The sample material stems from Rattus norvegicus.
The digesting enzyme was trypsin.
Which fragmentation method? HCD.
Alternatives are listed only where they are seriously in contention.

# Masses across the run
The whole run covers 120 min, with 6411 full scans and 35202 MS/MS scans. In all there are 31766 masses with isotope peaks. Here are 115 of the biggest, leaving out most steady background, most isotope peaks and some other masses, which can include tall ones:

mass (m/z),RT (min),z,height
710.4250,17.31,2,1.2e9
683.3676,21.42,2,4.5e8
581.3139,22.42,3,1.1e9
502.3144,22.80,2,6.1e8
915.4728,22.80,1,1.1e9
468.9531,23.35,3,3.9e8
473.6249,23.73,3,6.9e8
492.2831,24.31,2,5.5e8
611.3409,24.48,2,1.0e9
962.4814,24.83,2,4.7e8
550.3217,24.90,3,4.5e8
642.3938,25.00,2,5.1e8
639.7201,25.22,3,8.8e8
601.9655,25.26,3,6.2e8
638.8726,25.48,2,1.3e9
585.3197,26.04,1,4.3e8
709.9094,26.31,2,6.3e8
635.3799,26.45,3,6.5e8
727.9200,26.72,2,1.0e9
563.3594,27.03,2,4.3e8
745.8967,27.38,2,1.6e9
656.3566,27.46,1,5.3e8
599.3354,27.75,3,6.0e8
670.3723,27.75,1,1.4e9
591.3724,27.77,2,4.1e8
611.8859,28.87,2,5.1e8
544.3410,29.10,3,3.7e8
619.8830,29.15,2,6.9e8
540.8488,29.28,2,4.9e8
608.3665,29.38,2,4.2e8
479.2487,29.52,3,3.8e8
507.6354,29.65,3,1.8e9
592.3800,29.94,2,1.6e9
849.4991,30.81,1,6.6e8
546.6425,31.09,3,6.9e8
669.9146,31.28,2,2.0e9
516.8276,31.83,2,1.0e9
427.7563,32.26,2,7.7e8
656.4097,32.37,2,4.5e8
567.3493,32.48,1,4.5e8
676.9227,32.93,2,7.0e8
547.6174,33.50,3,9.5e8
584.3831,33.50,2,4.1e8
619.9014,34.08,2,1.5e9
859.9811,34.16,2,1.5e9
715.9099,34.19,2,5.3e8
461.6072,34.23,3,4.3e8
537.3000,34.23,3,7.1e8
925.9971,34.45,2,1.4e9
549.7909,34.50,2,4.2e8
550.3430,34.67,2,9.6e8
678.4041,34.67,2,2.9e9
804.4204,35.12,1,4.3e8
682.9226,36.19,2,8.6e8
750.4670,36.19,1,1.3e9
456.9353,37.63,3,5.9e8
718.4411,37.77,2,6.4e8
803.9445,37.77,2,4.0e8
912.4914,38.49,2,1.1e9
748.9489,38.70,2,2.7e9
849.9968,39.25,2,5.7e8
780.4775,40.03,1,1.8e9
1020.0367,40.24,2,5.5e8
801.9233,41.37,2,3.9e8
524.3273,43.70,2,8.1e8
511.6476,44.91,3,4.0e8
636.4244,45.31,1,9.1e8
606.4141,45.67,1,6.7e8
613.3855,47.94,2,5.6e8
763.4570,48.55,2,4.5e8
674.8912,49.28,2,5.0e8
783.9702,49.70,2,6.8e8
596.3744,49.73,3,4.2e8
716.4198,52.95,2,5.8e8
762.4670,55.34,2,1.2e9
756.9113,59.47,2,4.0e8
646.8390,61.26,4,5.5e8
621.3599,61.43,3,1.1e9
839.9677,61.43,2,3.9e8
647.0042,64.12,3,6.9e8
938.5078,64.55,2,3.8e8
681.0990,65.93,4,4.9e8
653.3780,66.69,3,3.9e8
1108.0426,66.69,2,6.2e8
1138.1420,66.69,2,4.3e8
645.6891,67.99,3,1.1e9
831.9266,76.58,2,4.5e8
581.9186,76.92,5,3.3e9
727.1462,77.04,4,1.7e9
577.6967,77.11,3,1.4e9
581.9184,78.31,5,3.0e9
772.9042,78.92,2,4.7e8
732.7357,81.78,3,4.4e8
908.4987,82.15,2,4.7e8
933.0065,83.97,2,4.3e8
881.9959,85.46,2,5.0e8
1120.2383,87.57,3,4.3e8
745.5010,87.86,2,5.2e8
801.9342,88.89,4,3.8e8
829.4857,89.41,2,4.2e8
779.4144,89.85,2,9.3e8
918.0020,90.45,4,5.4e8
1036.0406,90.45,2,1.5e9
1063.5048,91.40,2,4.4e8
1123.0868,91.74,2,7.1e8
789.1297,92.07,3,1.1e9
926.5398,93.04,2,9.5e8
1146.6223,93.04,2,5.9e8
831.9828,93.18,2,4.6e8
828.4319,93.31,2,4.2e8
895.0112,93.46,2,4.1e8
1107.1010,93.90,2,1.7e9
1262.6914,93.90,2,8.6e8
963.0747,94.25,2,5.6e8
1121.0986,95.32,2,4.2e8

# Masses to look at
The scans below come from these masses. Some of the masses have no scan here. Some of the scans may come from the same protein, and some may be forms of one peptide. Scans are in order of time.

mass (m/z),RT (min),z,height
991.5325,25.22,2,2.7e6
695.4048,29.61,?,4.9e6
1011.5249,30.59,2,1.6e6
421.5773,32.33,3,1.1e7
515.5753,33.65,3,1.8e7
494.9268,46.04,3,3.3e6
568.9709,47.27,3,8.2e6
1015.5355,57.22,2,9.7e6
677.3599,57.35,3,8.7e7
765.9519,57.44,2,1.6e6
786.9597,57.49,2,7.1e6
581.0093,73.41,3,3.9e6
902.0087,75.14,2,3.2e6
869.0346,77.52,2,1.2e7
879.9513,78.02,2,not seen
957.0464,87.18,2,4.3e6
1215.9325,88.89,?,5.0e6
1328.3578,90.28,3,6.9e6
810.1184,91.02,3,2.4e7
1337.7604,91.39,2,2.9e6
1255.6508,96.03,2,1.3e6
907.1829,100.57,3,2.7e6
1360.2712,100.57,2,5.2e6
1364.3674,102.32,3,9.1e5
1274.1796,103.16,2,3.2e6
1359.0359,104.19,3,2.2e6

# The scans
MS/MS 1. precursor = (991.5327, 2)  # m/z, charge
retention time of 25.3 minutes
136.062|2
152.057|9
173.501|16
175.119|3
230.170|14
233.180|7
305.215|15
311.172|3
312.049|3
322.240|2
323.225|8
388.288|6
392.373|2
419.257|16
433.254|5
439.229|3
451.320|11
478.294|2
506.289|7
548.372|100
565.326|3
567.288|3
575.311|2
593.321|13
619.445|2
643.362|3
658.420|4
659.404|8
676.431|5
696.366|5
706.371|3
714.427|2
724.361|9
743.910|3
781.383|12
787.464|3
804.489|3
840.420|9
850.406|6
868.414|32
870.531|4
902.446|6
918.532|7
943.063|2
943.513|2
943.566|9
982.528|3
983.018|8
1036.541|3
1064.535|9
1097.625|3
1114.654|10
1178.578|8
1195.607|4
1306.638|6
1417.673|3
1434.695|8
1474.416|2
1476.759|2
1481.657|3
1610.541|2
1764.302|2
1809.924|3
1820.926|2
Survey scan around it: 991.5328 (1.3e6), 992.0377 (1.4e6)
Fragment assignments: 451.32 [y_1], 548.37 [y_2], 676.43 [y_3], 804.49 [y_4], 918.53 [y_5], 1114.65 [y_7], 419.26 [b_1], 506.29 [b_2], 593.32 [b_3], 724.36 [b_4], 781.38 [b_5], 868.41 [b_6], 1064.54 [b_8], 1178.58 [b_9], 1306.64 [b_10], 1434.70 [b_11], 658.42 [y_3-H2O], 659.40 [y_3-NH3], 787.46 [y_4-NH3], 1097.63 [y_7-NH3], 575.31 [b_3-H2O], 850.41 [b_6-H2O], 1417.67 [b_11-NH3], 478.29 [a_2], 565.33 [a_3], 696.37 [a_4], 840.42 [a_6], 1036.54 [a_8], 982.53 [parent-H2O++], 983.02 [parent-NH3++], 311.17 [int(PVN)], 439.23 [int(PVNQ)], 567.29 [int(PVNQQ)], 305.22 [whole tag]
Match: (tmtpro)-NSSMGSPVNQQPK(tmtpro) [very strong, 99%]

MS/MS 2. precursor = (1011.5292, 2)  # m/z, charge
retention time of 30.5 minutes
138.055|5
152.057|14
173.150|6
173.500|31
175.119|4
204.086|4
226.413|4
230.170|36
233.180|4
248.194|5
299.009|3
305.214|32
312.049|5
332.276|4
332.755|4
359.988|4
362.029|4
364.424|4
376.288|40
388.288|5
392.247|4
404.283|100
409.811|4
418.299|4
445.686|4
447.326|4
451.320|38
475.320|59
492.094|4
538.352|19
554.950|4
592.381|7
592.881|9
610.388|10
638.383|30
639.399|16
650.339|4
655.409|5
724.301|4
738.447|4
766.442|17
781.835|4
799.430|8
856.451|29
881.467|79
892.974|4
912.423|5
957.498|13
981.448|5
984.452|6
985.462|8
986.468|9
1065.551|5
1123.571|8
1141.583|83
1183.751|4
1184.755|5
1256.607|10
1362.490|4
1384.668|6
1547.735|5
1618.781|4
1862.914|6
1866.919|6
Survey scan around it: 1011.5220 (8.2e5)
Fragment assignments: 451.32 [y_1], 538.35 [y_2], 639.40 [y_3], 799.43 [y_4], 856.45 [y_5], 957.50 [y_6], 1141.58 [y_8], 1256.61 [y_9], 1384.67 [y_10], 1547.74 [y_11], 1618.78 [y_12], 404.28 [b_1], 475.32 [b_2], 638.38 [b_3], 766.44 [b_4], 881.47 [b_5], 1065.55 [b_7], 1123.57 [y_8-H2O], 376.29 [a_1], 447.33 [a_2], 610.39 [a_3], 738.45 [a_4], 305.21 [whole tag]
Match: (tmtpro)-VAYQDPSTGC(cam)TSK(tmtpro) [very strong, 99%]

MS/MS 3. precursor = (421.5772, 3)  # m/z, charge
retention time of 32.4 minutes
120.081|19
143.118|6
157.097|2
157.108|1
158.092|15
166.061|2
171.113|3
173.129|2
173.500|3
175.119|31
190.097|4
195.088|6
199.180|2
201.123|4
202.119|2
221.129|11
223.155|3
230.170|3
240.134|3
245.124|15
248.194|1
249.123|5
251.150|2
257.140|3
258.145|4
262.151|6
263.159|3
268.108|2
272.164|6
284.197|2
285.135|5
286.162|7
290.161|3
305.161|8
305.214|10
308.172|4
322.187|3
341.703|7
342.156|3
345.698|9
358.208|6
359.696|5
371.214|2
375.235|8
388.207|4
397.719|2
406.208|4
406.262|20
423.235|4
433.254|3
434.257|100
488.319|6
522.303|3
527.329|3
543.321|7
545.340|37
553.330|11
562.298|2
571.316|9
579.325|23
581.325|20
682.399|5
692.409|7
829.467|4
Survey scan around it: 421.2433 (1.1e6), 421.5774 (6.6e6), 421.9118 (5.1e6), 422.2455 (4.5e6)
Fragment assignments: 175.12 [y_1], 262.15 [y_2], 375.24 [y_3], 488.32 [y_4], 545.34 [y_5], 682.40 [y_6], 341.70 [y_6++], 829.47 [y_7], 434.26 [b_1], 581.33 [b_2], 359.70 [b_3++], 388.21 [b_4++], 157.11 [y_1-H2O], 158.09 [y_1-NH3], 245.12 [y_2-NH3], 358.21 [y_3-NH3], 527.33 [y_5-H2O], 406.26 [a_1], 553.33 [a_2], 143.12 [int(GI-CO)], 171.11 [int(GI)], 173.13 [int(IS-CO)], 195.09 [int(HG)], 201.12 [int(IS)], 257.14 [int(FH-CO)], 284.20 [int(GII)], 285.14 [int(FH)], 308.17 [int(HGI)], 342.16 [int(FHG)], 120.08 [imm. F], 305.21 [whole tag]
Match: (tmtpro)-EFHGIISR [very strong, 99%]

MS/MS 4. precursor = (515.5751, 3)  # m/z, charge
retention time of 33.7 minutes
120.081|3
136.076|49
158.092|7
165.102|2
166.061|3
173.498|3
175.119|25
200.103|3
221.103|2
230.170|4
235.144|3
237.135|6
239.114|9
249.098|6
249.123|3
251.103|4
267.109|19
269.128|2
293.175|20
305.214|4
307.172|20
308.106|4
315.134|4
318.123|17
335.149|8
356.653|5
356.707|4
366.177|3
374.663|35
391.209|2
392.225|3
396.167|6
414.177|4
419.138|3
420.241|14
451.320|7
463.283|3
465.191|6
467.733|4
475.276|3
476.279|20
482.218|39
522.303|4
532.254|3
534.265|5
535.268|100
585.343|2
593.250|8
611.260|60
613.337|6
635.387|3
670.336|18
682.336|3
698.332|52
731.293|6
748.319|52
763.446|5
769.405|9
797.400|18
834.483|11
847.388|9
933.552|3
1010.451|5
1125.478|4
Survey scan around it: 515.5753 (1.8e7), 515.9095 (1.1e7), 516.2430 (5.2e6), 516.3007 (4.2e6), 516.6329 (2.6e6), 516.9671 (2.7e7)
Fragment assignments: 175.12 [y_1], 335.15 [y_2], 482.22 [y_3], 611.26 [y_4], 748.32 [y_5], 374.66 [y_5++], 847.39 [y_6], 1010.45 [y_7], 1125.48 [y_8], 420.24 [b_1], 535.27 [b_2], 698.33 [b_3], 797.40 [b_4], 467.73 [b_5++], 532.25 [b_6++], 158.09 [y_1-NH3], 318.12 [y_2-NH3], 465.19 [y_3-NH3], 593.25 [y_4-H2O], 731.29 [y_5-NH3], 670.34 [a_3], 769.41 [a_4], 237.14 [int(VH)], 239.11 [int(HE-CO)], 249.10 [int(HE-H2O)], 267.11 [int(HE)], 308.11 [int(FC(cam))], 366.18 [int(VHE)], 396.17 [int(HEF-H2O)], 414.18 [int(HEF)], 120.08 [imm. F], 136.08 [imm. Y], 305.21 [whole tag]
Match: (tmtpro)-DDYVHEFC(cam)R [very strong, 99%]

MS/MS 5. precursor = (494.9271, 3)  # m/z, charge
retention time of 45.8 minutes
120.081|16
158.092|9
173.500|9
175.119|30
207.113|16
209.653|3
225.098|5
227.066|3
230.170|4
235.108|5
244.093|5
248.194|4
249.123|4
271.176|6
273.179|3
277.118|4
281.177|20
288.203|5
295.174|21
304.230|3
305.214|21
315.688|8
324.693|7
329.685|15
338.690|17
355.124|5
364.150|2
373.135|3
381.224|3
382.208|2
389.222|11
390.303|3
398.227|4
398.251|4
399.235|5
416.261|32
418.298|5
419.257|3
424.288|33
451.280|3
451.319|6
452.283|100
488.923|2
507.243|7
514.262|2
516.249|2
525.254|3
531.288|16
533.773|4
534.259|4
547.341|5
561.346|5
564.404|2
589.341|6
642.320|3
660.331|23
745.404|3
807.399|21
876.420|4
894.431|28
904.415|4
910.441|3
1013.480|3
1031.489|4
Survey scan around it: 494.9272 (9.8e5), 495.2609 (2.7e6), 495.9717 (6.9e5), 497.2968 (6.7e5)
Fragment assignments: 175.12 [y_1], 288.20 [y_2], 416.26 [y_3], 531.29 [y_4], 660.33 [y_5], 807.40 [y_6], 894.43 [y_7], 1031.49 [y_8], 516.25 [y_8++], 452.28 [b_1], 589.34 [b_2], 295.17 [b_2++], 338.69 [b_3++], 534.26 [b_6++], 158.09 [y_1-NH3], 271.18 [y_2-NH3], 398.25 [y_3-H2O], 399.24 [y_3-NH3], 514.26 [y_4-NH3], 642.32 [y_5-H2O], 876.42 [y_7-H2O], 1013.48 [y_8-H2O], 507.24 [y_8-H2O++], 329.69 [b_3-H2O++], 525.25 [b_6-H2O++], 424.29 [a_1], 561.35 [a_2], 488.92 [parent-H2O+++], 207.11 [int(SF-CO)], 225.10 [int(HS)], 235.11 [int(SF)], 244.09 [int(DQ)], 249.12 [int(FE-CO)], 277.12 [int(FE)], 355.12 [int(EDQ-H2O)], 364.15 [int(SFE)], 373.14 [int(EDQ)], 120.08 [imm. F], 305.21 [whole tag]
Match: (tmtpro)-FHSFEDQLR [very strong, 99%]

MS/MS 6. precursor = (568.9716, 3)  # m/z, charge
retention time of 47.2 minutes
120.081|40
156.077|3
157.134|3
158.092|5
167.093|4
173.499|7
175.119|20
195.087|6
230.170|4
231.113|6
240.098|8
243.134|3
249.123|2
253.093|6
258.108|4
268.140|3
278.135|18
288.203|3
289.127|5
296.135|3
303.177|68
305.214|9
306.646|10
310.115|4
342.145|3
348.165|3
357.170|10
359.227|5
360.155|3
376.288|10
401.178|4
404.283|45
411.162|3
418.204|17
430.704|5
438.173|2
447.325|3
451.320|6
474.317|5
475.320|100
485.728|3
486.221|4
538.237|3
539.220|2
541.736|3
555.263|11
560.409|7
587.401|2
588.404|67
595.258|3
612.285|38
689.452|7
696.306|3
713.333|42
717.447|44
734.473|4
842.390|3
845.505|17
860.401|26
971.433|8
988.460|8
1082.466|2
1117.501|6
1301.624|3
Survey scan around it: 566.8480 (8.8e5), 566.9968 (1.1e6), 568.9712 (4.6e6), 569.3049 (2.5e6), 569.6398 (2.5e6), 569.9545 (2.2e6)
Fragment assignments: 175.12 [y_1], 303.18 [y_3], 418.20 [y_4], 555.26 [y_5], 278.14 [y_5++], 612.29 [y_6], 306.65 [y_6++], 713.33 [y_7], 357.17 [y_7++], 860.40 [y_8], 430.70 [y_8++], 988.46 [y_9], 1117.50 [y_10], 1301.62 [y_12], 404.28 [b_1], 475.32 [b_2], 588.40 [b_3], 717.45 [b_4], 845.51 [b_5], 158.09 [y_1-NH3], 401.18 [y_4-NH3], 538.24 [y_5-NH3], 595.26 [y_6-NH3], 696.31 [y_7-NH3], 348.17 [y_7-H2O++], 842.39 [y_8-H2O], 971.43 [y_9-NH3], 485.73 [y_9-H2O++], 486.22 [y_9-NH3++], 376.29 [a_1], 447.33 [a_2], 560.41 [a_3], 689.45 [a_4], 167.09 [int(GH-CO)], 195.09 [int(GH)], 231.11 [int(FT-H2O)], 240.10 [int(EQ-H2O)], 243.13 [int(LE)], 249.12 [int(FT)], 253.09 [int(HD)], 258.11 [int(EQ)], 296.14 [int(TGH)], 310.12 [int(GHD)], 411.16 [int(TGHD)], 120.08 [imm. F], 305.21 [whole tag]
Match: (tmtpro)-VALEQFTGHDGAR [very strong, 99%]

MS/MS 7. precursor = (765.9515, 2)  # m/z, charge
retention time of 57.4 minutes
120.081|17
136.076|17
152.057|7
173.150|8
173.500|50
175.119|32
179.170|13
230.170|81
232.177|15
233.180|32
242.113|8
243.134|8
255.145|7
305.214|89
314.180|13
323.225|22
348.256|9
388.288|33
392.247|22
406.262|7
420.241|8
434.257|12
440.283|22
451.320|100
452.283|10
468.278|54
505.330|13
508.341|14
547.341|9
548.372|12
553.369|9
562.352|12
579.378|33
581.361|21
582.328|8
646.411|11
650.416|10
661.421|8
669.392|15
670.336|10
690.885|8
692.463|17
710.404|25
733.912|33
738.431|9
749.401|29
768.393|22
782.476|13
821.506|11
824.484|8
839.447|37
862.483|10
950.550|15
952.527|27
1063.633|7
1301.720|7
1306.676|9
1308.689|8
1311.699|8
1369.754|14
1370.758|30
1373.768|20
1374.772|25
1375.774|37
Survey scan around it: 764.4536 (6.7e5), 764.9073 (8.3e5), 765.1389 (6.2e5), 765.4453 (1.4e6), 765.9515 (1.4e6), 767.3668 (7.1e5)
Fragment assignments: 451.32 [y_1], 579.38 [y_2], 692.46 [y_3], 821.51 [y_4], 950.55 [y_5], 1063.63 [y_6], 468.28 [b_1], 581.36 [b_2], 710.40 [b_3], 839.45 [b_4], 952.53 [b_5], 562.35 [y_2-NH3], 440.28 [a_1], 553.37 [a_2], 136.08 [imm. Y], 305.21 [whole tag]
Match: (tmtpro)-YLEELQK(tmtpro) [strong, 90%] / (tmtpro)-YIEELQK(tmtpro) [very weak, 10%]

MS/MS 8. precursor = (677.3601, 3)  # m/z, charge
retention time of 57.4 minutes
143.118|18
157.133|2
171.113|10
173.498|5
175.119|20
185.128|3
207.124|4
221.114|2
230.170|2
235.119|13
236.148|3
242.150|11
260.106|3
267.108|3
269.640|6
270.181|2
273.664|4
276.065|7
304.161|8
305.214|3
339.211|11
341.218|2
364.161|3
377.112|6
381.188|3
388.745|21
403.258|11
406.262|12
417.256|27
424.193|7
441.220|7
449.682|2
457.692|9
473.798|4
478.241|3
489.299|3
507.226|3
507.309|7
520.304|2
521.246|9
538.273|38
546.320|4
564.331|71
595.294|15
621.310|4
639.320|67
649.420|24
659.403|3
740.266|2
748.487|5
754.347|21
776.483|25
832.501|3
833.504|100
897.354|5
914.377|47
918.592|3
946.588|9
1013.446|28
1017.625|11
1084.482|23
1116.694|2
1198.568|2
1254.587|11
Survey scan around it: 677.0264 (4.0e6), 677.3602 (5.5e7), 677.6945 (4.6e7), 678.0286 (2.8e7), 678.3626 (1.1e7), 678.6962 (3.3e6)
Fragment assignments: 175.12 [y_1], 304.16 [y_2], 441.22 [y_3], 221.11 [y_3++], 538.27 [y_4], 269.64 [y_4++], 639.32 [y_5], 754.35 [y_6], 914.38 [y_7], 457.69 [y_7++], 1013.45 [y_8], 507.23 [y_8++], 1084.48 [y_9], 1254.59 [y_11], 406.26 [b_1], 507.31 [b_2], 564.33 [b_3], 776.48 [b_5], 833.50 [b_6], 946.59 [b_7], 1017.63 [b_8], 1116.69 [b_9], 424.19 [y_3-NH3], 521.25 [y_4-NH3], 621.31 [y_5-H2O], 897.35 [y_7-NH3], 489.30 [b_2-H2O], 546.32 [b_3-H2O], 659.40 [b_4-H2O], 748.49 [a_5], 918.59 [a_7], 143.12 [int(GL-CO)], 157.13 [int(LA-CO)], 171.11 [int(GL)], 185.13 [int(LA)], 207.12 [int(PH-CO)], 235.12 [int(PH)], 242.15 [int(GLA)], 260.11 [int(VC(cam))], 267.11 [int(HE)], 270.18 [int(GLV)], 276.07 [int(C(cam)D)], 341.22 [int(VGLA)], 364.16 [int(PHE)], 377.11 [int(C(cam)DT)], 305.21 [whole tag]
Match: (tmtpro)-TTGLVGLAVC(cam)DTPHER [very strong, 99%]

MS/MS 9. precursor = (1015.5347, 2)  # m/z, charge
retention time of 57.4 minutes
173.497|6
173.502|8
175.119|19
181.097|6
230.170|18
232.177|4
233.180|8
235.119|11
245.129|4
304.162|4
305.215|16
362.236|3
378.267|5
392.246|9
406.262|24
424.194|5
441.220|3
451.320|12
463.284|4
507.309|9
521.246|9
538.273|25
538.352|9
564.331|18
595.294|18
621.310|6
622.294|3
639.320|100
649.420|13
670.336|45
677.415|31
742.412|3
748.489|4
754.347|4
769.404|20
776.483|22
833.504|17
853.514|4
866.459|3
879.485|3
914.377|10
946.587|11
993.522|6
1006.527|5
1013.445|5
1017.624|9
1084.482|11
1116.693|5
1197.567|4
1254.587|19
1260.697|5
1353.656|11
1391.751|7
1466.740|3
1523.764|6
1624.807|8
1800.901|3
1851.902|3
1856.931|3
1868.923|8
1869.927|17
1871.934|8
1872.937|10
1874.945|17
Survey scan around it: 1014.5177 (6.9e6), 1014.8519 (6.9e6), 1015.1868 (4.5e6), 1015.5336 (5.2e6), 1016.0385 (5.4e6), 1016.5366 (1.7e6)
The same neutral mass as scan 8, at another charge and at about the same time. The peaks in common include scan 8's y_3, y_4, y_5, y_6, y_7, y_8, y_9 and y_11.
Fragment assignments: 175.12 [y_1], 304.16 [y_2], 441.22 [y_3], 538.27 [y_4], 639.32 [y_5], 754.35 [y_6], 914.38 [y_7], 1013.45 [y_8], 1084.48 [y_9], 1197.57 [y_10], 1254.59 [y_11], 1353.66 [y_12], 1466.74 [y_13], 1523.76 [y_14], 1624.81 [y_15], 406.26 [b_1], 507.31 [b_2], 564.33 [b_3], 677.42 [b_4], 776.48 [b_5], 833.50 [b_6], 946.59 [b_7], 1017.62 [b_8], 1116.69 [b_9], 1391.75 [b_11], 424.19 [y_3-NH3], 521.25 [y_4-NH3], 621.31 [y_5-H2O], 622.29 [y_5-NH3], 378.27 [a_1], 649.42 [a_4], 748.49 [a_5], 1006.53 [parent-H2O++], 235.12 [int(PH)], 305.22 [whole tag]
Match: (tmtpro)-TTGLVGLAVC(cam)DTPHER [very strong, 99%]

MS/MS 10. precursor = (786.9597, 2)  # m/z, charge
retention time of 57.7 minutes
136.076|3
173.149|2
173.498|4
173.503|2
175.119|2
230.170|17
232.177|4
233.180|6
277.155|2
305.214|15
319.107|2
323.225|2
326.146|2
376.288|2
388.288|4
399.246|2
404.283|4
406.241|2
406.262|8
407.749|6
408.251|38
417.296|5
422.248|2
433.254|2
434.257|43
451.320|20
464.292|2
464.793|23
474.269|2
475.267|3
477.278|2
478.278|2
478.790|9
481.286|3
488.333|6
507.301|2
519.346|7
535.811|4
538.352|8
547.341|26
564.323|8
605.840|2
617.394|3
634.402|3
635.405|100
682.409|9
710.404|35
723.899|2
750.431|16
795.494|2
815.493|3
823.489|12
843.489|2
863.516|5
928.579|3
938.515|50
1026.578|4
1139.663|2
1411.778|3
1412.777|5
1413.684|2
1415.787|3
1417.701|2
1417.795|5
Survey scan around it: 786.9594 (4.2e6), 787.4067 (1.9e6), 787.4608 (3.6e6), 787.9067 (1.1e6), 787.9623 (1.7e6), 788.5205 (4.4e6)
Fragment assignments: 451.32 [y_1], 538.35 [y_2], 635.41 [y_3], 750.43 [y_4], 863.52 [y_5], 1026.58 [y_6], 1139.66 [y_7], 434.26 [b_1], 547.34 [b_2], 710.40 [b_3], 823.49 [b_4], 938.52 [b_5], 617.39 [y_3-H2O], 406.26 [a_1], 519.35 [a_2], 682.41 [a_3], 795.49 [a_4], 277.16 [int(LY)], 136.08 [imm. Y], 305.21 [whole tag]
Match: (tmtpro)-ELYIDPSK(tmtpro) [very strong, 99%]

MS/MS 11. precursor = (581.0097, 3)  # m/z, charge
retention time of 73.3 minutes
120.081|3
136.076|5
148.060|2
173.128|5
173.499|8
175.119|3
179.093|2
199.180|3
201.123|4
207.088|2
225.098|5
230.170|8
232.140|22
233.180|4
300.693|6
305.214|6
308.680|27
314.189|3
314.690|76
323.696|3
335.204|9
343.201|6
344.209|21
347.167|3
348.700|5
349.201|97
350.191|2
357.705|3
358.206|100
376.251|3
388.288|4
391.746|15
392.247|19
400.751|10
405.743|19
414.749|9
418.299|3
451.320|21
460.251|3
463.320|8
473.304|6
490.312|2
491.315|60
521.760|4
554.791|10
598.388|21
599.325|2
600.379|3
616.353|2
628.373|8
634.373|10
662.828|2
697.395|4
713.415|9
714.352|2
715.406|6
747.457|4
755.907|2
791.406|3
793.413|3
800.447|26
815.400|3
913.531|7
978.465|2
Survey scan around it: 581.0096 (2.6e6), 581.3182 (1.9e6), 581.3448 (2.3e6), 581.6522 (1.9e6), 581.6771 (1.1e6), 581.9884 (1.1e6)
Fragment assignments: 451.32 [y_1], 598.39 [y_2], 713.42 [y_3], 800.45 [y_4], 913.53 [y_5], 392.25 [b_1], 491.32 [b_2], 628.37 [b_3], 314.69 [b_3++], 715.41 [b_4], 358.21 [b_4++], 414.75 [b_5++], 348.70 [y_3-NH3++], 473.30 [b_2-H2O], 697.40 [b_4-H2O], 349.20 [b_4-H2O++], 405.74 [b_5-H2O++], 463.32 [a_2], 600.38 [a_3], 173.13 [int(SL-CO)], 201.12 [int(SL)], 207.09 [int(HS-H2O)], 225.10 [int(HS)], 120.08 [imm. F], 305.21 [whole tag]
Match: (tmtpro)-SVHSLISDFK(tmtpro) [very strong, 99%]
Probable co-eluting peptide: (tmtpro)-ITDLYTDLRDGR, 3+, precursor 581.32. Ions: 175.12 [y_1], 232.14 [y_2], 347.17 [y_3], 616.35 [y_5], 634.37 [b_3], 747.46 [b_4]

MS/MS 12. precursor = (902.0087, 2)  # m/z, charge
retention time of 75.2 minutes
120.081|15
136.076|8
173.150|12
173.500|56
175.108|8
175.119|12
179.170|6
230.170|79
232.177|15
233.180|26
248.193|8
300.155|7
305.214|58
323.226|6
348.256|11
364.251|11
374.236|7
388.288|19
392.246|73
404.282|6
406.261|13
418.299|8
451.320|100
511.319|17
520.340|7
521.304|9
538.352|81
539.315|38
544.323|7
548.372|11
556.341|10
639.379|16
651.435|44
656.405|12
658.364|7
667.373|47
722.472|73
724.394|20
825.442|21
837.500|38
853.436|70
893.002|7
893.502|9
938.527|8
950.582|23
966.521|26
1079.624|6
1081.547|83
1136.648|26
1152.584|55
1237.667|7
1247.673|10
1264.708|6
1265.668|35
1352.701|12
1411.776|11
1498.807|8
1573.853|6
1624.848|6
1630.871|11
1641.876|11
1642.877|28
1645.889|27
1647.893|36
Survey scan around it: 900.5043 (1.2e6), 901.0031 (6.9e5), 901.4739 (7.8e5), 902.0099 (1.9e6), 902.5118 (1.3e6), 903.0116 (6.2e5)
Fragment assignments: 451.32 [y_1], 538.35 [y_2], 651.44 [y_3], 722.47 [y_4], 837.50 [y_5], 950.58 [y_6], 1079.62 [y_7], 1136.65 [y_8], 1264.71 [y_9], 1411.78 [y_10], 392.25 [b_1], 539.32 [b_2], 667.37 [b_3], 724.39 [b_4], 853.44 [b_5], 966.52 [b_6], 1081.55 [b_7], 1152.58 [b_8], 1265.67 [b_9], 1352.70 [b_10], 520.34 [y_2-H2O], 521.30 [b_2-H2O], 364.25 [a_1], 511.32 [a_2], 639.38 [a_3], 825.44 [a_5], 938.53 [a_6], 1237.67 [a_9], 893.00 [parent-H2O++], 893.50 [parent-NH3++], 300.16 [int(GEI)], 120.08 [imm. F], 305.21 [whole tag]
Match: (tmtpro)-SFQGEIDALSK(tmtpro) [very strong, 99%]

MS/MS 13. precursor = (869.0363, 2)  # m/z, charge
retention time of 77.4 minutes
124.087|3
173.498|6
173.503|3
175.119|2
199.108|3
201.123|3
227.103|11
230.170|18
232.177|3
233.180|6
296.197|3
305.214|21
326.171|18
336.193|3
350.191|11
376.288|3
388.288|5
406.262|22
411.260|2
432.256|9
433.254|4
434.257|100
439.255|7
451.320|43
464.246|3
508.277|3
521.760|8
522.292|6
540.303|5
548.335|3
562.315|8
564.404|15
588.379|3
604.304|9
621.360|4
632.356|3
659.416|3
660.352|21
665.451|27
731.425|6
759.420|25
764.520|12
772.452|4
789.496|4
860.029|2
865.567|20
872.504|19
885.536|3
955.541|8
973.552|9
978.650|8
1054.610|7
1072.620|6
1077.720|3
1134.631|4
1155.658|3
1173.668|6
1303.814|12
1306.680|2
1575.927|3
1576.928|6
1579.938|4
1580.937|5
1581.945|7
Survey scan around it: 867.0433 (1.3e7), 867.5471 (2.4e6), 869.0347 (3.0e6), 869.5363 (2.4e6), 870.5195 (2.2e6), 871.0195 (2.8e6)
Fragment assignments: 451.32 [y_1], 564.40 [y_2], 665.45 [y_3], 764.52 [y_4], 865.57 [y_5], 978.65 [y_6], 1077.72 [y_7], 1303.81 [y_9], 434.26 [b_1], 660.35 [b_3], 759.42 [b_4], 872.50 [b_5], 973.55 [b_6], 1072.62 [b_7], 1173.67 [b_8], 955.54 [b_6-H2O], 1054.61 [b_7-H2O], 1155.66 [b_8-H2O], 406.26 [a_1], 632.36 [a_3], 731.43 [a_4], 860.03 [parent-H2O++], 199.11 [int(PE-CO)], 201.12 [int(TV)], 227.10 [int(PE)], 326.17 [int(PEV)], 439.26 [int(PEVI)], 540.30 [int(PEVIT)], 305.21 [whole tag]
Match: (tmtpro)-EPEVITVTLK(tmtpro) [very strong, 99%]

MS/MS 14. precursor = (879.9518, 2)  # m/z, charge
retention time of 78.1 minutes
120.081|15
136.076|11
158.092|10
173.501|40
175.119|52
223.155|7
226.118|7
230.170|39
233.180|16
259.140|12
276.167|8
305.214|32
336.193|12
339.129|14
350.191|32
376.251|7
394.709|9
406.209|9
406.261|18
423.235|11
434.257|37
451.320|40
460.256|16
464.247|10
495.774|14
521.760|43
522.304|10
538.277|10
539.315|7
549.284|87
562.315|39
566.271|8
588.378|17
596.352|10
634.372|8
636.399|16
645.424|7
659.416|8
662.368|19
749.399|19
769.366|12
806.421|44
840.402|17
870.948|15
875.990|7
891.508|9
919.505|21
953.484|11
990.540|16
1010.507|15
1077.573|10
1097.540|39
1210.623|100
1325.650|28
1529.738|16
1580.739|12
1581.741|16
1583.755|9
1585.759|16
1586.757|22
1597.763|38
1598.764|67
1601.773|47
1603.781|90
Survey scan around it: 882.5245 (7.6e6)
Fragment assignments: 175.12 [y_1], 276.17 [y_2], 423.24 [y_3], 522.30 [y_4], 769.37 [y_6], 840.40 [y_7], 953.48 [y_8], 1010.51 [y_9], 1097.54 [y_10], 1210.62 [y_11], 1325.65 [y_12], 434.26 [b_1], 549.28 [b_2], 662.37 [b_3], 749.40 [b_4], 806.42 [b_5], 919.51 [b_6], 990.54 [b_7], 1077.57 [b_8], 158.09 [y_1-NH3], 259.14 [y_2-NH3], 406.21 [y_3-NH3], 406.26 [a_1], 634.37 [a_3], 891.51 [a_6], 870.95 [parent-H2O++], 120.08 [imm. F], 305.21 [whole tag]
Match: (tmtpro)-EDISGIASC(cam)VFTR [very strong, 99%]

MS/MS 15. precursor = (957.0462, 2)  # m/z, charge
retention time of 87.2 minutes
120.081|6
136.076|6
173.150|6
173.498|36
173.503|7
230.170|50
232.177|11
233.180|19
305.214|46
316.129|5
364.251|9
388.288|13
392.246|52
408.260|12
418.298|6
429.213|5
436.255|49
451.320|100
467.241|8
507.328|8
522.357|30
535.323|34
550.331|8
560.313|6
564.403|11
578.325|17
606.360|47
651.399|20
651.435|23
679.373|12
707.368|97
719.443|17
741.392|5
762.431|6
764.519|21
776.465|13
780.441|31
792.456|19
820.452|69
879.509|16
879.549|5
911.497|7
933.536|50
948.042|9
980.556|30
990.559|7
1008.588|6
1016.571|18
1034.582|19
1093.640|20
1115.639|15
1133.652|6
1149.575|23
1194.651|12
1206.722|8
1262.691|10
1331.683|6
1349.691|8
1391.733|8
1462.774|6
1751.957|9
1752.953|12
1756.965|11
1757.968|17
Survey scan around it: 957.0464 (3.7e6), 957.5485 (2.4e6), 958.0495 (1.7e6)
Fragment assignments: 451.32 [y_1], 522.36 [y_2], 651.40 [y_3], 780.44 [y_4], 879.51 [y_5], 980.56 [y_6], 1093.64 [y_7], 1206.72 [y_8], 392.25 [b_1], 578.33 [b_2], 707.37 [b_3], 820.45 [b_4], 933.54 [b_5], 1034.58 [b_6], 1133.65 [b_7], 1262.69 [b_8], 1391.73 [b_9], 1462.77 [b_10], 762.43 [y_4-H2O], 560.31 [b_2-H2O], 1016.57 [b_6-H2O], 1115.64 [b_7-H2O], 364.25 [a_1], 550.33 [a_2], 679.37 [a_3], 792.46 [a_4], 948.04 [parent-H2O++], 316.13 [int(WE)], 429.21 [int(WEI)], 305.21 [whole tag]
Match: (tmtpro)-SWEIITVEEAK(tmtpro) [very strong, 99%]

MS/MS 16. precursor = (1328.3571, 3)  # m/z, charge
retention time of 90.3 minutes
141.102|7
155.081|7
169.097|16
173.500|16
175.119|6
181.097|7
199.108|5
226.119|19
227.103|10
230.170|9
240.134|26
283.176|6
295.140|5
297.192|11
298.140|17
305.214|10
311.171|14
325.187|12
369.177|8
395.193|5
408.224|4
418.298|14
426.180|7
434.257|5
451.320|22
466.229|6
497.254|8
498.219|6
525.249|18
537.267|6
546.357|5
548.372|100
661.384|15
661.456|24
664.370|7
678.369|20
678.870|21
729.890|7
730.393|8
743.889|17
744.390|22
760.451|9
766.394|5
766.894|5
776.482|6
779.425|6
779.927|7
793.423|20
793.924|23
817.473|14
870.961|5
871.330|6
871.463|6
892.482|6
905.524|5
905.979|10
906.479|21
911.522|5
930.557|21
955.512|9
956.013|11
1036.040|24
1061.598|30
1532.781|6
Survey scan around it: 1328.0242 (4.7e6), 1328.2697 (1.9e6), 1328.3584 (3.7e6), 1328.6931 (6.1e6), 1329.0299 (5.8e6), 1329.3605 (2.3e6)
Fragment assignments: 451.32 [y_1], 548.37 [y_2], 661.46 [y_3], 776.48 [y_4], 905.52 [y_5], 766.39 [y_11++], 418.30 [b_1], 546.36 [b_2], 661.38 [b_3], 760.45 [b_4], 817.47 [b_5], 930.56 [b_6], 1061.60 [b_7], 226.12 [int(PGA)], 240.13 [int(PAA)], 298.14 [int(APE)], 311.17 [int(PAAA)], 325.19 [int(VPGA)], 369.18 [int(APEA)], 395.19 [int(PAPE)], 408.22 [int(PAAAP)], 466.23 [int(PAPEA)], 498.22 [int(PEAAE)], 537.27 [int(PAPEAA)], 305.21 [whole tag], 766.89 [y_11++ iso1]
Match: (tmtpro)-IQDVGLMPM(ox)GGMVPGAVPAAAPAPEAAEEEDLPK(tmtpro) [weak, 45%] / (tmtpro)-IQDVGLMPMGGM(ox)VPGAVPAAAPAPEAAEEEDLPK(tmtpro) [weak, 40%]

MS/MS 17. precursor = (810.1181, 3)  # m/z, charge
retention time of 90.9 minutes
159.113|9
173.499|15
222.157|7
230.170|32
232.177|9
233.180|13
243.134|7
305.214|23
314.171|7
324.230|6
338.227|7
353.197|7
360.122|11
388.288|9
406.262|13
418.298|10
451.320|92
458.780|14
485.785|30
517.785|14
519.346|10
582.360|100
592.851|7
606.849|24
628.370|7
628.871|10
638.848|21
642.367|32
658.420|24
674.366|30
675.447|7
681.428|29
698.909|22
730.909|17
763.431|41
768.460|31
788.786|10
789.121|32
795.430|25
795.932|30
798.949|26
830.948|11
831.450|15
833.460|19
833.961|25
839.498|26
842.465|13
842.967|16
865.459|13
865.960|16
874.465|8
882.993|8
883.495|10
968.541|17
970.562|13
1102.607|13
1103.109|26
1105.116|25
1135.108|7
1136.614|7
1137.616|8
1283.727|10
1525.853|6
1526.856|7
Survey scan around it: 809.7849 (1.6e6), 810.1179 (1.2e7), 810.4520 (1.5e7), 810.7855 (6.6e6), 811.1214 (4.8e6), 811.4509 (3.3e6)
Fragment assignments: 451.32 [y_1], 582.36 [y_2], 681.43 [y_3], 768.46 [y_4], 839.50 [y_5], 968.54 [y_6], 406.26 [b_1], 519.35 [b_2], 675.45 [b_3], 338.23 [b_3++], 517.79 [b_6++], 638.85 [b_8++], 674.37 [b_9++], 730.91 [b_10++], 795.43 [b_11++], 830.95 [b_12++], 874.47 [b_13++], 658.42 [b_3-NH3], 970.56 [b_6-CH4SO], 1283.73 [b_9-CH4SO], 1525.85 [b_11-CH4SO], 865.46 [b_13-H2O++], 788.79 [parent-CH4SO+++], 243.13 [int(IE)], 314.17 [int(IEA)], 360.12 [int(PM(ox)D)], 305.21 [whole tag], 795.93 [b_11++ iso1], 831.45 [b_12++ iso1], 865.96 [b_13-H2O++ iso1], 1526.86 [b_11-CH4SO iso1]
Match: (tmtpro)-TIRPM(ox)DIEAIEASVMK(tmtpro) [very strong, 99%]

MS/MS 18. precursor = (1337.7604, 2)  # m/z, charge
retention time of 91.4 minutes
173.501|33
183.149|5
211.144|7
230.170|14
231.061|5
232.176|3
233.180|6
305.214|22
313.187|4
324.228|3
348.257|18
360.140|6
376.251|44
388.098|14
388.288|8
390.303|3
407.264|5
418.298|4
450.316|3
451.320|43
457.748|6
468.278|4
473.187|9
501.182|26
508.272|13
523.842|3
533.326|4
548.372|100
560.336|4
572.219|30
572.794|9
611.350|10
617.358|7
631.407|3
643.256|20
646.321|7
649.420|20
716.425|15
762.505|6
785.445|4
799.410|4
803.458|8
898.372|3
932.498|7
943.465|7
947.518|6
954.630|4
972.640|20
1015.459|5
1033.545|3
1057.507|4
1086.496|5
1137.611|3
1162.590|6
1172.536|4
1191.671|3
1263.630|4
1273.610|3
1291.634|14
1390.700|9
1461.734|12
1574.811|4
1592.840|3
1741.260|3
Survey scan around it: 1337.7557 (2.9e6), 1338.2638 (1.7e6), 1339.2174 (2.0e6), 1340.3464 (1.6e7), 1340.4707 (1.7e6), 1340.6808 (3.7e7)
Fragment assignments: 451.32 [y_1], 548.37 [y_2], 649.42 [y_3], 762.51 [y_4], 972.64 [y_6], 376.25 [b_1], 560.34 [b_3], 617.36 [b_4], 716.43 [b_5], 803.46 [b_6], 932.50 [b_7], 1033.55 [b_8], 1162.59 [b_9], 1291.63 [b_10], 1390.70 [b_11], 1461.73 [b_12], 1574.81 [b_13], 631.41 [y_3-H2O], 954.63 [y_6-H2O], 785.45 [b_6-H2O], 348.26 [a_1], 1263.63 [a_10], 183.15 [int(PL-CO)], 211.14 [int(PL)], 313.19 [int(ALQ)], 324.23 [int(PLL)], 360.14 [int(ETE)], 305.21 [whole tag]
Match: (tmtpro)-APSGVSETEEVALQPLLTPK(tmtpro) [very strong, 99%]

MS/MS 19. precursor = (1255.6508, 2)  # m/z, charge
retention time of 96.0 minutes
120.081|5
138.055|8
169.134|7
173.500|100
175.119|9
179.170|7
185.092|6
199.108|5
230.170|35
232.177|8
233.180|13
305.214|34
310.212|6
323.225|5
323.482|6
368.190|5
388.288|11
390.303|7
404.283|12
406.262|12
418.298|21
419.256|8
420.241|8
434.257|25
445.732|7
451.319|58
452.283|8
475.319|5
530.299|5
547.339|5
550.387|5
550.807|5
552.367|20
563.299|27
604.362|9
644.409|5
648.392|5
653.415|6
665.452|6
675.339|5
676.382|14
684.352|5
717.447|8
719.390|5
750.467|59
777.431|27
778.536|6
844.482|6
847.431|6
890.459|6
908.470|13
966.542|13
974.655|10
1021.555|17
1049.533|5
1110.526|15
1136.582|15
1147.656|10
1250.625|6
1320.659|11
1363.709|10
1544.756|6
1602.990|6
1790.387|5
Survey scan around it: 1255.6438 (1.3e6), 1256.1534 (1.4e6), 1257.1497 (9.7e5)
Fragment assignments: 451.32 [y_1], 552.37 [y_2], 653.42 [y_3], 750.47 [y_4], 966.54 [y_6], 434.26 [b_1], 563.30 [b_2], 676.38 [b_3], 777.43 [b_4], 908.47 [b_5], 1021.56 [b_6], 1136.58 [b_7], 1250.63 [b_8], 1544.76 [b_10], 890.46 [b_5-H2O], 406.26 [a_1], 648.39 [a_3], 199.11 [int(PT)], 120.08 [imm. F], 305.21 [whole tag]
Match: (tmtpro)-EELTMIDNFFSEPTTK(tmtpro) [very strong, 99%]

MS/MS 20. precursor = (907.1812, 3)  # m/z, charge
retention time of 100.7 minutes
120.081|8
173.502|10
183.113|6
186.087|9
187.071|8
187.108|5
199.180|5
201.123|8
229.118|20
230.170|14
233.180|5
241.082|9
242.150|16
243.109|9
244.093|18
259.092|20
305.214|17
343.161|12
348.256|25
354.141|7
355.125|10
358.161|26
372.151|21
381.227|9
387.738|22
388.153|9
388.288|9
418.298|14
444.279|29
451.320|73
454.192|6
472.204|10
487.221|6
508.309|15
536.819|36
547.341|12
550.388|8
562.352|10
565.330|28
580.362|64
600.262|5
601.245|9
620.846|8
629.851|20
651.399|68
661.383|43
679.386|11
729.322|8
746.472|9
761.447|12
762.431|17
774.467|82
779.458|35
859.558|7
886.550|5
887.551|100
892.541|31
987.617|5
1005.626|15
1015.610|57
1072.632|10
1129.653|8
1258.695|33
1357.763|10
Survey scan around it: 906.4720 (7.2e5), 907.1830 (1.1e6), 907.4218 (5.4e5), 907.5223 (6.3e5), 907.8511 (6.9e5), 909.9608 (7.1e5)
Fragment assignments: 451.32 [y_1], 580.36 [y_2], 651.40 [y_3], 779.46 [y_4], 892.54 [y_5], 1005.63 [y_6], 418.30 [b_1], 547.34 [b_2], 661.38 [b_3], 774.47 [b_4], 887.55 [b_5], 1015.61 [b_6], 1072.63 [b_7], 1129.65 [b_8], 1258.70 [b_9], 1357.76 [b_10], 562.35 [y_2-H2O], 761.45 [y_4-H2O], 762.43 [y_4-NH3], 381.23 [y_4-H2O++], 987.62 [y_6-H2O], 746.47 [a_4], 859.56 [a_5], 186.09 [int(QG)], 187.07 [int(GE)], 201.12 [int(EV-CO)], 229.12 [int(EV)], 241.08 [int(EE-H2O)], 242.15 [int(LQ)], 243.11 [int(QGG)], 244.09 [int(EN)], 259.09 [int(EE)], 343.16 [int(GGEV)], 358.16 [int(EVE)], 372.15 [int(QGGE)], 305.21 [whole tag]
Match: (tmtpro)-LENLLQGGEVEEVILQAEK(tmtpro) [very strong, 99%]

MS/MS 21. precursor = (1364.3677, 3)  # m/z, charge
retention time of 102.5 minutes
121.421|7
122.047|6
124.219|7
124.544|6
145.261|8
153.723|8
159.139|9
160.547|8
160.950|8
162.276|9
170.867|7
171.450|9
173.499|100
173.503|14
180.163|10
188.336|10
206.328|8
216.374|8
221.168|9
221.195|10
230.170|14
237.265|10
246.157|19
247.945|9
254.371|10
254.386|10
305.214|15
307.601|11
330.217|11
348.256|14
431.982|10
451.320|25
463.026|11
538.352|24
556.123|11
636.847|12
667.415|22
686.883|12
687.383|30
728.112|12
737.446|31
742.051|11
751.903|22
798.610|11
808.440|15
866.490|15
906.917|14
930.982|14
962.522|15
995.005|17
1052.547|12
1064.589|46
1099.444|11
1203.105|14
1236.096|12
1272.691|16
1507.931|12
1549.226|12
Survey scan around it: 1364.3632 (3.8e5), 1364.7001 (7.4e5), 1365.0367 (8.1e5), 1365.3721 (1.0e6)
Fragment assignments: 451.32 [y_1], 538.35 [y_2], 737.45 [y_4], 866.49 [y_5], 1064.59 [y_7], 1052.55 [y_16++], 962.52 [b_6], 1272.69 [b_9], 636.85 [b_9++], 751.90 [b_11++], 808.44 [b_12++], 305.21 [whole tag]
Match: (tmtpro)-SAIRDDNPVVMLENELM(ox)YGVAFELPTEAQSK(tmtpro) [strong, 90%]

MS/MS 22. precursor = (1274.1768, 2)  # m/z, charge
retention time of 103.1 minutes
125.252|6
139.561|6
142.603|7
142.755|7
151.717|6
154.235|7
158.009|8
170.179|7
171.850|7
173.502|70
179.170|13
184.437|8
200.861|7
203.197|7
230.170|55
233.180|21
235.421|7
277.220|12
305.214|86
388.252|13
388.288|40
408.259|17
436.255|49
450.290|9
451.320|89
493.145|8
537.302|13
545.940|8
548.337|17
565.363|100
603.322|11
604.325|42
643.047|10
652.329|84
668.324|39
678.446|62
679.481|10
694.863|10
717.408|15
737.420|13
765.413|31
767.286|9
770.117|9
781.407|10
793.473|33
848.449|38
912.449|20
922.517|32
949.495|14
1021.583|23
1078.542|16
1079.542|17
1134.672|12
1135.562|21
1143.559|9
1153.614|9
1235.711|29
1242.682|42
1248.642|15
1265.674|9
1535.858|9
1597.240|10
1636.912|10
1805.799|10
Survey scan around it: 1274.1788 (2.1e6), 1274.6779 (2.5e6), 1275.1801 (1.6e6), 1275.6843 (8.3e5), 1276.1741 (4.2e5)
Fragment assignments: 451.32 [y_1], 565.36 [y_2], 678.45 [y_3], 793.47 [y_4], 922.52 [y_5], 1021.58 [y_6], 1134.67 [y_7], 1235.71 [y_8], 436.26 [b_1], 537.30 [b_2], 652.33 [b_3], 765.41 [b_4], 912.45 [b_5], 548.34 [y_2-NH3], 848.45 [b_5-CH4SO], 949.50 [b_6-CH4SO], 1078.54 [b_7-CH4SO], 1135.56 [b_8-CH4SO], 1248.64 [b_9-CH4SO], 408.26 [a_1], 737.42 [a_4], 1265.67 [parent-NH3++], 305.21 [whole tag], 1079.54 [b_7-CH4SO iso1]
Match: (tmtpro)-MTDIM(ox)TEGITIVEDINK(tmtpro) [very strong, 99%]

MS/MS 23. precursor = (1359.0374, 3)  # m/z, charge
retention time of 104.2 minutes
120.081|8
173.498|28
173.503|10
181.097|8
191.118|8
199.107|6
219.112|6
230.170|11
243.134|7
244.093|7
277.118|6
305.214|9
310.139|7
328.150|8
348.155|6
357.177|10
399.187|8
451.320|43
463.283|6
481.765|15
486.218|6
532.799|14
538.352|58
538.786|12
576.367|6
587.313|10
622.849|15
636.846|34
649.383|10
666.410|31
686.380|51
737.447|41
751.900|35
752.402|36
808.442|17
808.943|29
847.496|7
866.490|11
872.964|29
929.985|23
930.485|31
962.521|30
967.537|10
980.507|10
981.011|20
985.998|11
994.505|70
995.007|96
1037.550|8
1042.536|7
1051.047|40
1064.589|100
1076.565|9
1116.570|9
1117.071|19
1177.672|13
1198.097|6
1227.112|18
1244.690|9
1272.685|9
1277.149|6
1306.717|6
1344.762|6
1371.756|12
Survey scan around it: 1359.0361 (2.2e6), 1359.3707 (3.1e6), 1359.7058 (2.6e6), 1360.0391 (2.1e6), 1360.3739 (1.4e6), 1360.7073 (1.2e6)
Compared with scan 21, the neutral mass is about 15.99 Da lighter. The peaks in common include that scan's b_9++, b_11++, b_12++, y_1, y_2, y_4, y_5 and y_7.
Fragment assignments: 451.32 [y_1], 538.35 [y_2], 666.41 [y_3], 737.45 [y_4], 866.49 [y_5], 967.54 [y_6], 1064.59 [y_7], 532.80 [y_7++], 1177.67 [y_8], 1306.72 [y_9], 463.28 [b_2], 576.37 [b_3], 847.50 [b_5], 962.52 [b_6], 481.77 [b_6++], 1076.57 [b_7], 538.79 [b_7++], 587.31 [b_8++], 1272.69 [b_9], 636.85 [b_9++], 1371.76 [b_10], 686.38 [b_10++], 751.90 [b_11++], 808.44 [b_12++], 872.96 [b_13++], 929.99 [b_14++], 994.51 [b_15++], 1051.05 [b_16++], 1116.57 [b_17++], 1198.10 [b_18++], 649.38 [y_3-NH3], 986.00 [b_15-NH3++], 1042.54 [b_16-NH3++], 1244.69 [a_9], 181.10 [int(PT-H2O)], 191.12 [int(AF-CO)], 199.11 [int(PT)], 219.11 [int(AF)], 243.13 [int(LE)], 244.09 [int(EN)], 277.12 [int(FE)], 310.14 [int(PTE-H2O)], 328.15 [int(PTE)], 348.16 [int(AFE)], 357.18 [int(LEN)], 399.19 [int(PTEA)], 486.22 [int(LENE)], 120.08 [imm. F], 305.21 [whole tag], 752.40 [b_11++ iso1], 808.94 [b_12++ iso1], 930.49 [b_14++ iso1], 995.01 [b_15++ iso1], 1117.07 [b_17++ iso1]
Match: (tmtpro)-SAIRDDNPVVMLENELMYGVAFELPTEAQSK(tmtpro) [very strong, 99%]

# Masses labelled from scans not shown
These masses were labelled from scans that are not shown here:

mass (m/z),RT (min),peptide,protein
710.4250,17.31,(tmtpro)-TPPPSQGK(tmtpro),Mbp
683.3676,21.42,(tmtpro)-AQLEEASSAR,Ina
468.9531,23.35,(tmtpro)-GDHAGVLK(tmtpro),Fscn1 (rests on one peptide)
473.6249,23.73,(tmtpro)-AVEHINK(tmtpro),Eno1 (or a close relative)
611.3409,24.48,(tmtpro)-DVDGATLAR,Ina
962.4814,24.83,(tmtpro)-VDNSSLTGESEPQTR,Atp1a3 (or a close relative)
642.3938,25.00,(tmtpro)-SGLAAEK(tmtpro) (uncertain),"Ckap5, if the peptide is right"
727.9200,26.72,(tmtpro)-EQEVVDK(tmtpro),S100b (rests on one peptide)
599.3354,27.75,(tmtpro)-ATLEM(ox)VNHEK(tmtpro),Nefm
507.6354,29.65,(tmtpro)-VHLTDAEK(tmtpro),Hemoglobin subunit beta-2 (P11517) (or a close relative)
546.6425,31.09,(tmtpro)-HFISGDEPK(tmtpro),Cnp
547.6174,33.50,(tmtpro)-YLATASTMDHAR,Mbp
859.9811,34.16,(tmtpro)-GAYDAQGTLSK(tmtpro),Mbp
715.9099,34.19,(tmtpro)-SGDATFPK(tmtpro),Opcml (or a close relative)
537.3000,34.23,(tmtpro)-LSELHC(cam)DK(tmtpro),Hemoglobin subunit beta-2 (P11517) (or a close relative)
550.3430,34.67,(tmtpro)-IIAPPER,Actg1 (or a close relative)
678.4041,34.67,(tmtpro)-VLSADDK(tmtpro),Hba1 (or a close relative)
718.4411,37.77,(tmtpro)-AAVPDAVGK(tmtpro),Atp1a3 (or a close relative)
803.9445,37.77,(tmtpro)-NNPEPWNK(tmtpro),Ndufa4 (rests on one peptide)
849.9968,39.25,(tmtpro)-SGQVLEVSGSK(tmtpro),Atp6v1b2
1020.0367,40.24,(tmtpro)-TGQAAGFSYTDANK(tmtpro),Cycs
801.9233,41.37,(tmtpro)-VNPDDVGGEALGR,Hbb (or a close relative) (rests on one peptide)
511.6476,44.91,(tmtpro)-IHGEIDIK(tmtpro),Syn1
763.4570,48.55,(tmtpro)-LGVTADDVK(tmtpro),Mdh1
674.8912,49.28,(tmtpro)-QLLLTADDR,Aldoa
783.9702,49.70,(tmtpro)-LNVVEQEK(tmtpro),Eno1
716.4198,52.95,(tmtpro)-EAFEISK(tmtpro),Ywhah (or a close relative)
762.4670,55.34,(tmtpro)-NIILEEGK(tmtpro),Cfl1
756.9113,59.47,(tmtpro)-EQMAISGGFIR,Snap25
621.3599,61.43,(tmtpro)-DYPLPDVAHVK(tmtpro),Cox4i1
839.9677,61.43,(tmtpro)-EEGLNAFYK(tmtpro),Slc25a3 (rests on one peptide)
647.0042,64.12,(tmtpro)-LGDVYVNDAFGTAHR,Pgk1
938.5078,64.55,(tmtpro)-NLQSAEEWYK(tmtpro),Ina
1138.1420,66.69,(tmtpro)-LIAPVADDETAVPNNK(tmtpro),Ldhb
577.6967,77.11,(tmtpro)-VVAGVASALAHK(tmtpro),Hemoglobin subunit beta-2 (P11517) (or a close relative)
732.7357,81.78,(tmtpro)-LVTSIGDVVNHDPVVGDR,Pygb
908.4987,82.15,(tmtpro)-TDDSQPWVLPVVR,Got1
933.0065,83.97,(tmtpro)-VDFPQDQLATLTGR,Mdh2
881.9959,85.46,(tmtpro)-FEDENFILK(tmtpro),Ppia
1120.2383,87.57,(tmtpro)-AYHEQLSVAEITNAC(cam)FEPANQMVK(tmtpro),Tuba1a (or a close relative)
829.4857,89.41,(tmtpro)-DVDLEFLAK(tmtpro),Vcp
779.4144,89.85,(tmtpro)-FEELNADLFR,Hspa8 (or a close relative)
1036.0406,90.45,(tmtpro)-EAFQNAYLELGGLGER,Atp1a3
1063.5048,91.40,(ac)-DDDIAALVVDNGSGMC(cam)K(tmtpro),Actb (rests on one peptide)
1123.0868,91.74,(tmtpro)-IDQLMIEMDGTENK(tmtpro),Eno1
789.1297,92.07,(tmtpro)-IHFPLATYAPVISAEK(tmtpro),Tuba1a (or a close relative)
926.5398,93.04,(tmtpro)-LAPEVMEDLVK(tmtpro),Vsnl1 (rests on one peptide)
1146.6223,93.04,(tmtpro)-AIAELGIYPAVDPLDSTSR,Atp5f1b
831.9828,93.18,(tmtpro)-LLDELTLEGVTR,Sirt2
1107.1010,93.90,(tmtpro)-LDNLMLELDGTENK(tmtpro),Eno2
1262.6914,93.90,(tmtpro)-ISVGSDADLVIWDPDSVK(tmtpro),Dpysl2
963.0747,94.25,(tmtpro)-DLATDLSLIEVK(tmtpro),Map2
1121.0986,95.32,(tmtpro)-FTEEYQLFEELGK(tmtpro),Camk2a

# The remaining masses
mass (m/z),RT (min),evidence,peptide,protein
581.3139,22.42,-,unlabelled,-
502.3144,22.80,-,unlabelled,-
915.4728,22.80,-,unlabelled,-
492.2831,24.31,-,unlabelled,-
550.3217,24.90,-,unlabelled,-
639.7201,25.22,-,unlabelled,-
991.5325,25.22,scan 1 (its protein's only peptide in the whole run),(tmtpro)-NSSMGSPVNQQPK(tmtpro),Fam219a (rests on one peptide)
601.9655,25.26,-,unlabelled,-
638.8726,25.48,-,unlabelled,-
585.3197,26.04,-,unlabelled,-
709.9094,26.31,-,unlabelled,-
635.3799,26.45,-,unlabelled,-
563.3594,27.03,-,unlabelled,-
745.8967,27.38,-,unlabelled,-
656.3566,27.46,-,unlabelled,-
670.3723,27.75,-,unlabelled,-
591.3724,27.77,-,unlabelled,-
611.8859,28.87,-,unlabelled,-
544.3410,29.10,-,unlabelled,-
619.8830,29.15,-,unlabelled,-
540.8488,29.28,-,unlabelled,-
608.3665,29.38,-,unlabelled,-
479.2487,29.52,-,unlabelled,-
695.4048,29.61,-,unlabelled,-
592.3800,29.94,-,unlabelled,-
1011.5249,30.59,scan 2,(tmtpro)-VAYQDPSTGC(cam)TSK(tmtpro),Rin1
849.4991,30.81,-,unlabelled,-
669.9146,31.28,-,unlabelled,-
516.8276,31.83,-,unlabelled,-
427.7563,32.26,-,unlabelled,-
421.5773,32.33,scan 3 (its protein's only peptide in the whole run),(tmtpro)-EFHGIISR,Chn2 (rests on one peptide)
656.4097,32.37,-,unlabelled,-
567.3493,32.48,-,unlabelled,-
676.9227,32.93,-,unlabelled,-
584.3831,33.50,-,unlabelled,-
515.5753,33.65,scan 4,(tmtpro)-DDYVHEFC(cam)R,Nae1
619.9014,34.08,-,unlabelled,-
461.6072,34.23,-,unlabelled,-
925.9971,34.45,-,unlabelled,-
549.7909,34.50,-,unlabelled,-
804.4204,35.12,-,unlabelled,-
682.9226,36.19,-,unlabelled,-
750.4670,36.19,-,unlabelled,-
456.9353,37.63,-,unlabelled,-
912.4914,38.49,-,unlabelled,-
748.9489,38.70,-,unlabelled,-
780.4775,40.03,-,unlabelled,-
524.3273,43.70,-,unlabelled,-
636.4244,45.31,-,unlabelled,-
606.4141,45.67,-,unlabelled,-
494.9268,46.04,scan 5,(tmtpro)-FHSFEDQLR,Ociad2
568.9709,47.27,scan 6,(tmtpro)-VALEQFTGHDGAR,Tecpr1
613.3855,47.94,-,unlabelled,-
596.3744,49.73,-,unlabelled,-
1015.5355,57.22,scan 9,(tmtpro)-TTGLVGLAVC(cam)DTPHER,Ndufa5
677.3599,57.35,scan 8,(tmtpro)-TTGLVGLAVC(cam)DTPHER,Ndufa5
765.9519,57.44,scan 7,(tmtpro)-YLEELQK(tmtpro),Ppp1r12a
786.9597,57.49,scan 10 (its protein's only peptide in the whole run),(tmtpro)-ELYIDPSK(tmtpro),Nub1 (rests on one peptide)
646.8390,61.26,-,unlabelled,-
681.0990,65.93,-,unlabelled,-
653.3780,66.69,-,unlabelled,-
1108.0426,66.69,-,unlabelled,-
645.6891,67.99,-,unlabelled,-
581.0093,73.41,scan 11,(tmtpro)-SVHSLISDFK(tmtpro),Stxbp1
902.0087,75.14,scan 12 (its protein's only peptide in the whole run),(tmtpro)-SFQGEIDALSK(tmtpro),Cux1 (rests on one peptide)
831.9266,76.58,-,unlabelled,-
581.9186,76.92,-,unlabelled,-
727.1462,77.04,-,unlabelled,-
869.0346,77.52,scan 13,(tmtpro)-EPEVITVTLK(tmtpro),Afdn
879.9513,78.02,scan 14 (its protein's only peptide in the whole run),(tmtpro)-EDISGIASC(cam)VFTR,Llgl1 (rests on one peptide)
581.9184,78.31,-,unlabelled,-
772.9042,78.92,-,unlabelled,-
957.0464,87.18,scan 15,(tmtpro)-SWEIITVEEAK(tmtpro),Ncoa7
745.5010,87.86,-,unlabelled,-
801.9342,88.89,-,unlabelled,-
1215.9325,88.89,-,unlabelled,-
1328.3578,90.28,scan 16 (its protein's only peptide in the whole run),(tmtpro)-IQDVGLMPM(ox)GGMVPGAVPAAAPAPEAAEEEDLPK(tmtpro) (site uncertain),Mrpl12 (rests on one peptide)
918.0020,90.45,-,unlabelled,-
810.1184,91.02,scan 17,(tmtpro)-TIRPM(ox)DIEAIEASVMK(tmtpro),Pdhb
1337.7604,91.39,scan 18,(tmtpro)-APSGVSETEEVALQPLLTPK(tmtpro),Zdhhc5
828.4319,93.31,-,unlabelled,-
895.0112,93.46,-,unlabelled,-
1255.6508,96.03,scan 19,(tmtpro)-EELTMIDNFFSEPTTK(tmtpro),Ncoa7
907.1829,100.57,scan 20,(tmtpro)-LENLLQGGEVEEVILQAEK(tmtpro),Ndufa5
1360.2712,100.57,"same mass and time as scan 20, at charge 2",(tmtpro)-LENLLQGGEVEEVILQAEK(tmtpro),Ndufa5
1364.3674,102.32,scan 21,(tmtpro)-SAIRDDNPVVMLENELM(ox)YGVAFELPTEAQSK(tmtpro),Pdhb
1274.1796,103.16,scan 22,(tmtpro)-MTDIM(ox)TEGITIVEDINK(tmtpro),Stxbp1
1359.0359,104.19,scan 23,(tmtpro)-SAIRDDNPVVMLENELMYGVAFELPTEAQSK(tmtpro),Pdhb

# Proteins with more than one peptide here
- Scans 8, 9 and 20: 2 peptides of NADH dehydrogenase [ubiquinone] 1 alpha subcomplex subunit 5 (Ndufa5, Q63362). These scans cover residues 8-23 and 68-86 of its 116 residues.
- Scans 11 and 22: 2 peptides of Syntaxin-binding protein 1 (Stxbp1, P61765). These scans cover residues 47-63 and 83-92 of its 594 residues.
- Scans 15 and 19: 2 peptides of Nuclear receptor coactivator 7 (Ncoa7, F1LWN1). These scans cover residues 731-757 of its 968 residues.
- Scans 17, 21 and 23: 2 peptides of Pyruvate dehydrogenase E1 component subunit beta, mitochondrial (Pdhb, P49432). These scans cover residues 189-219 and 270-285 of its 359 residues.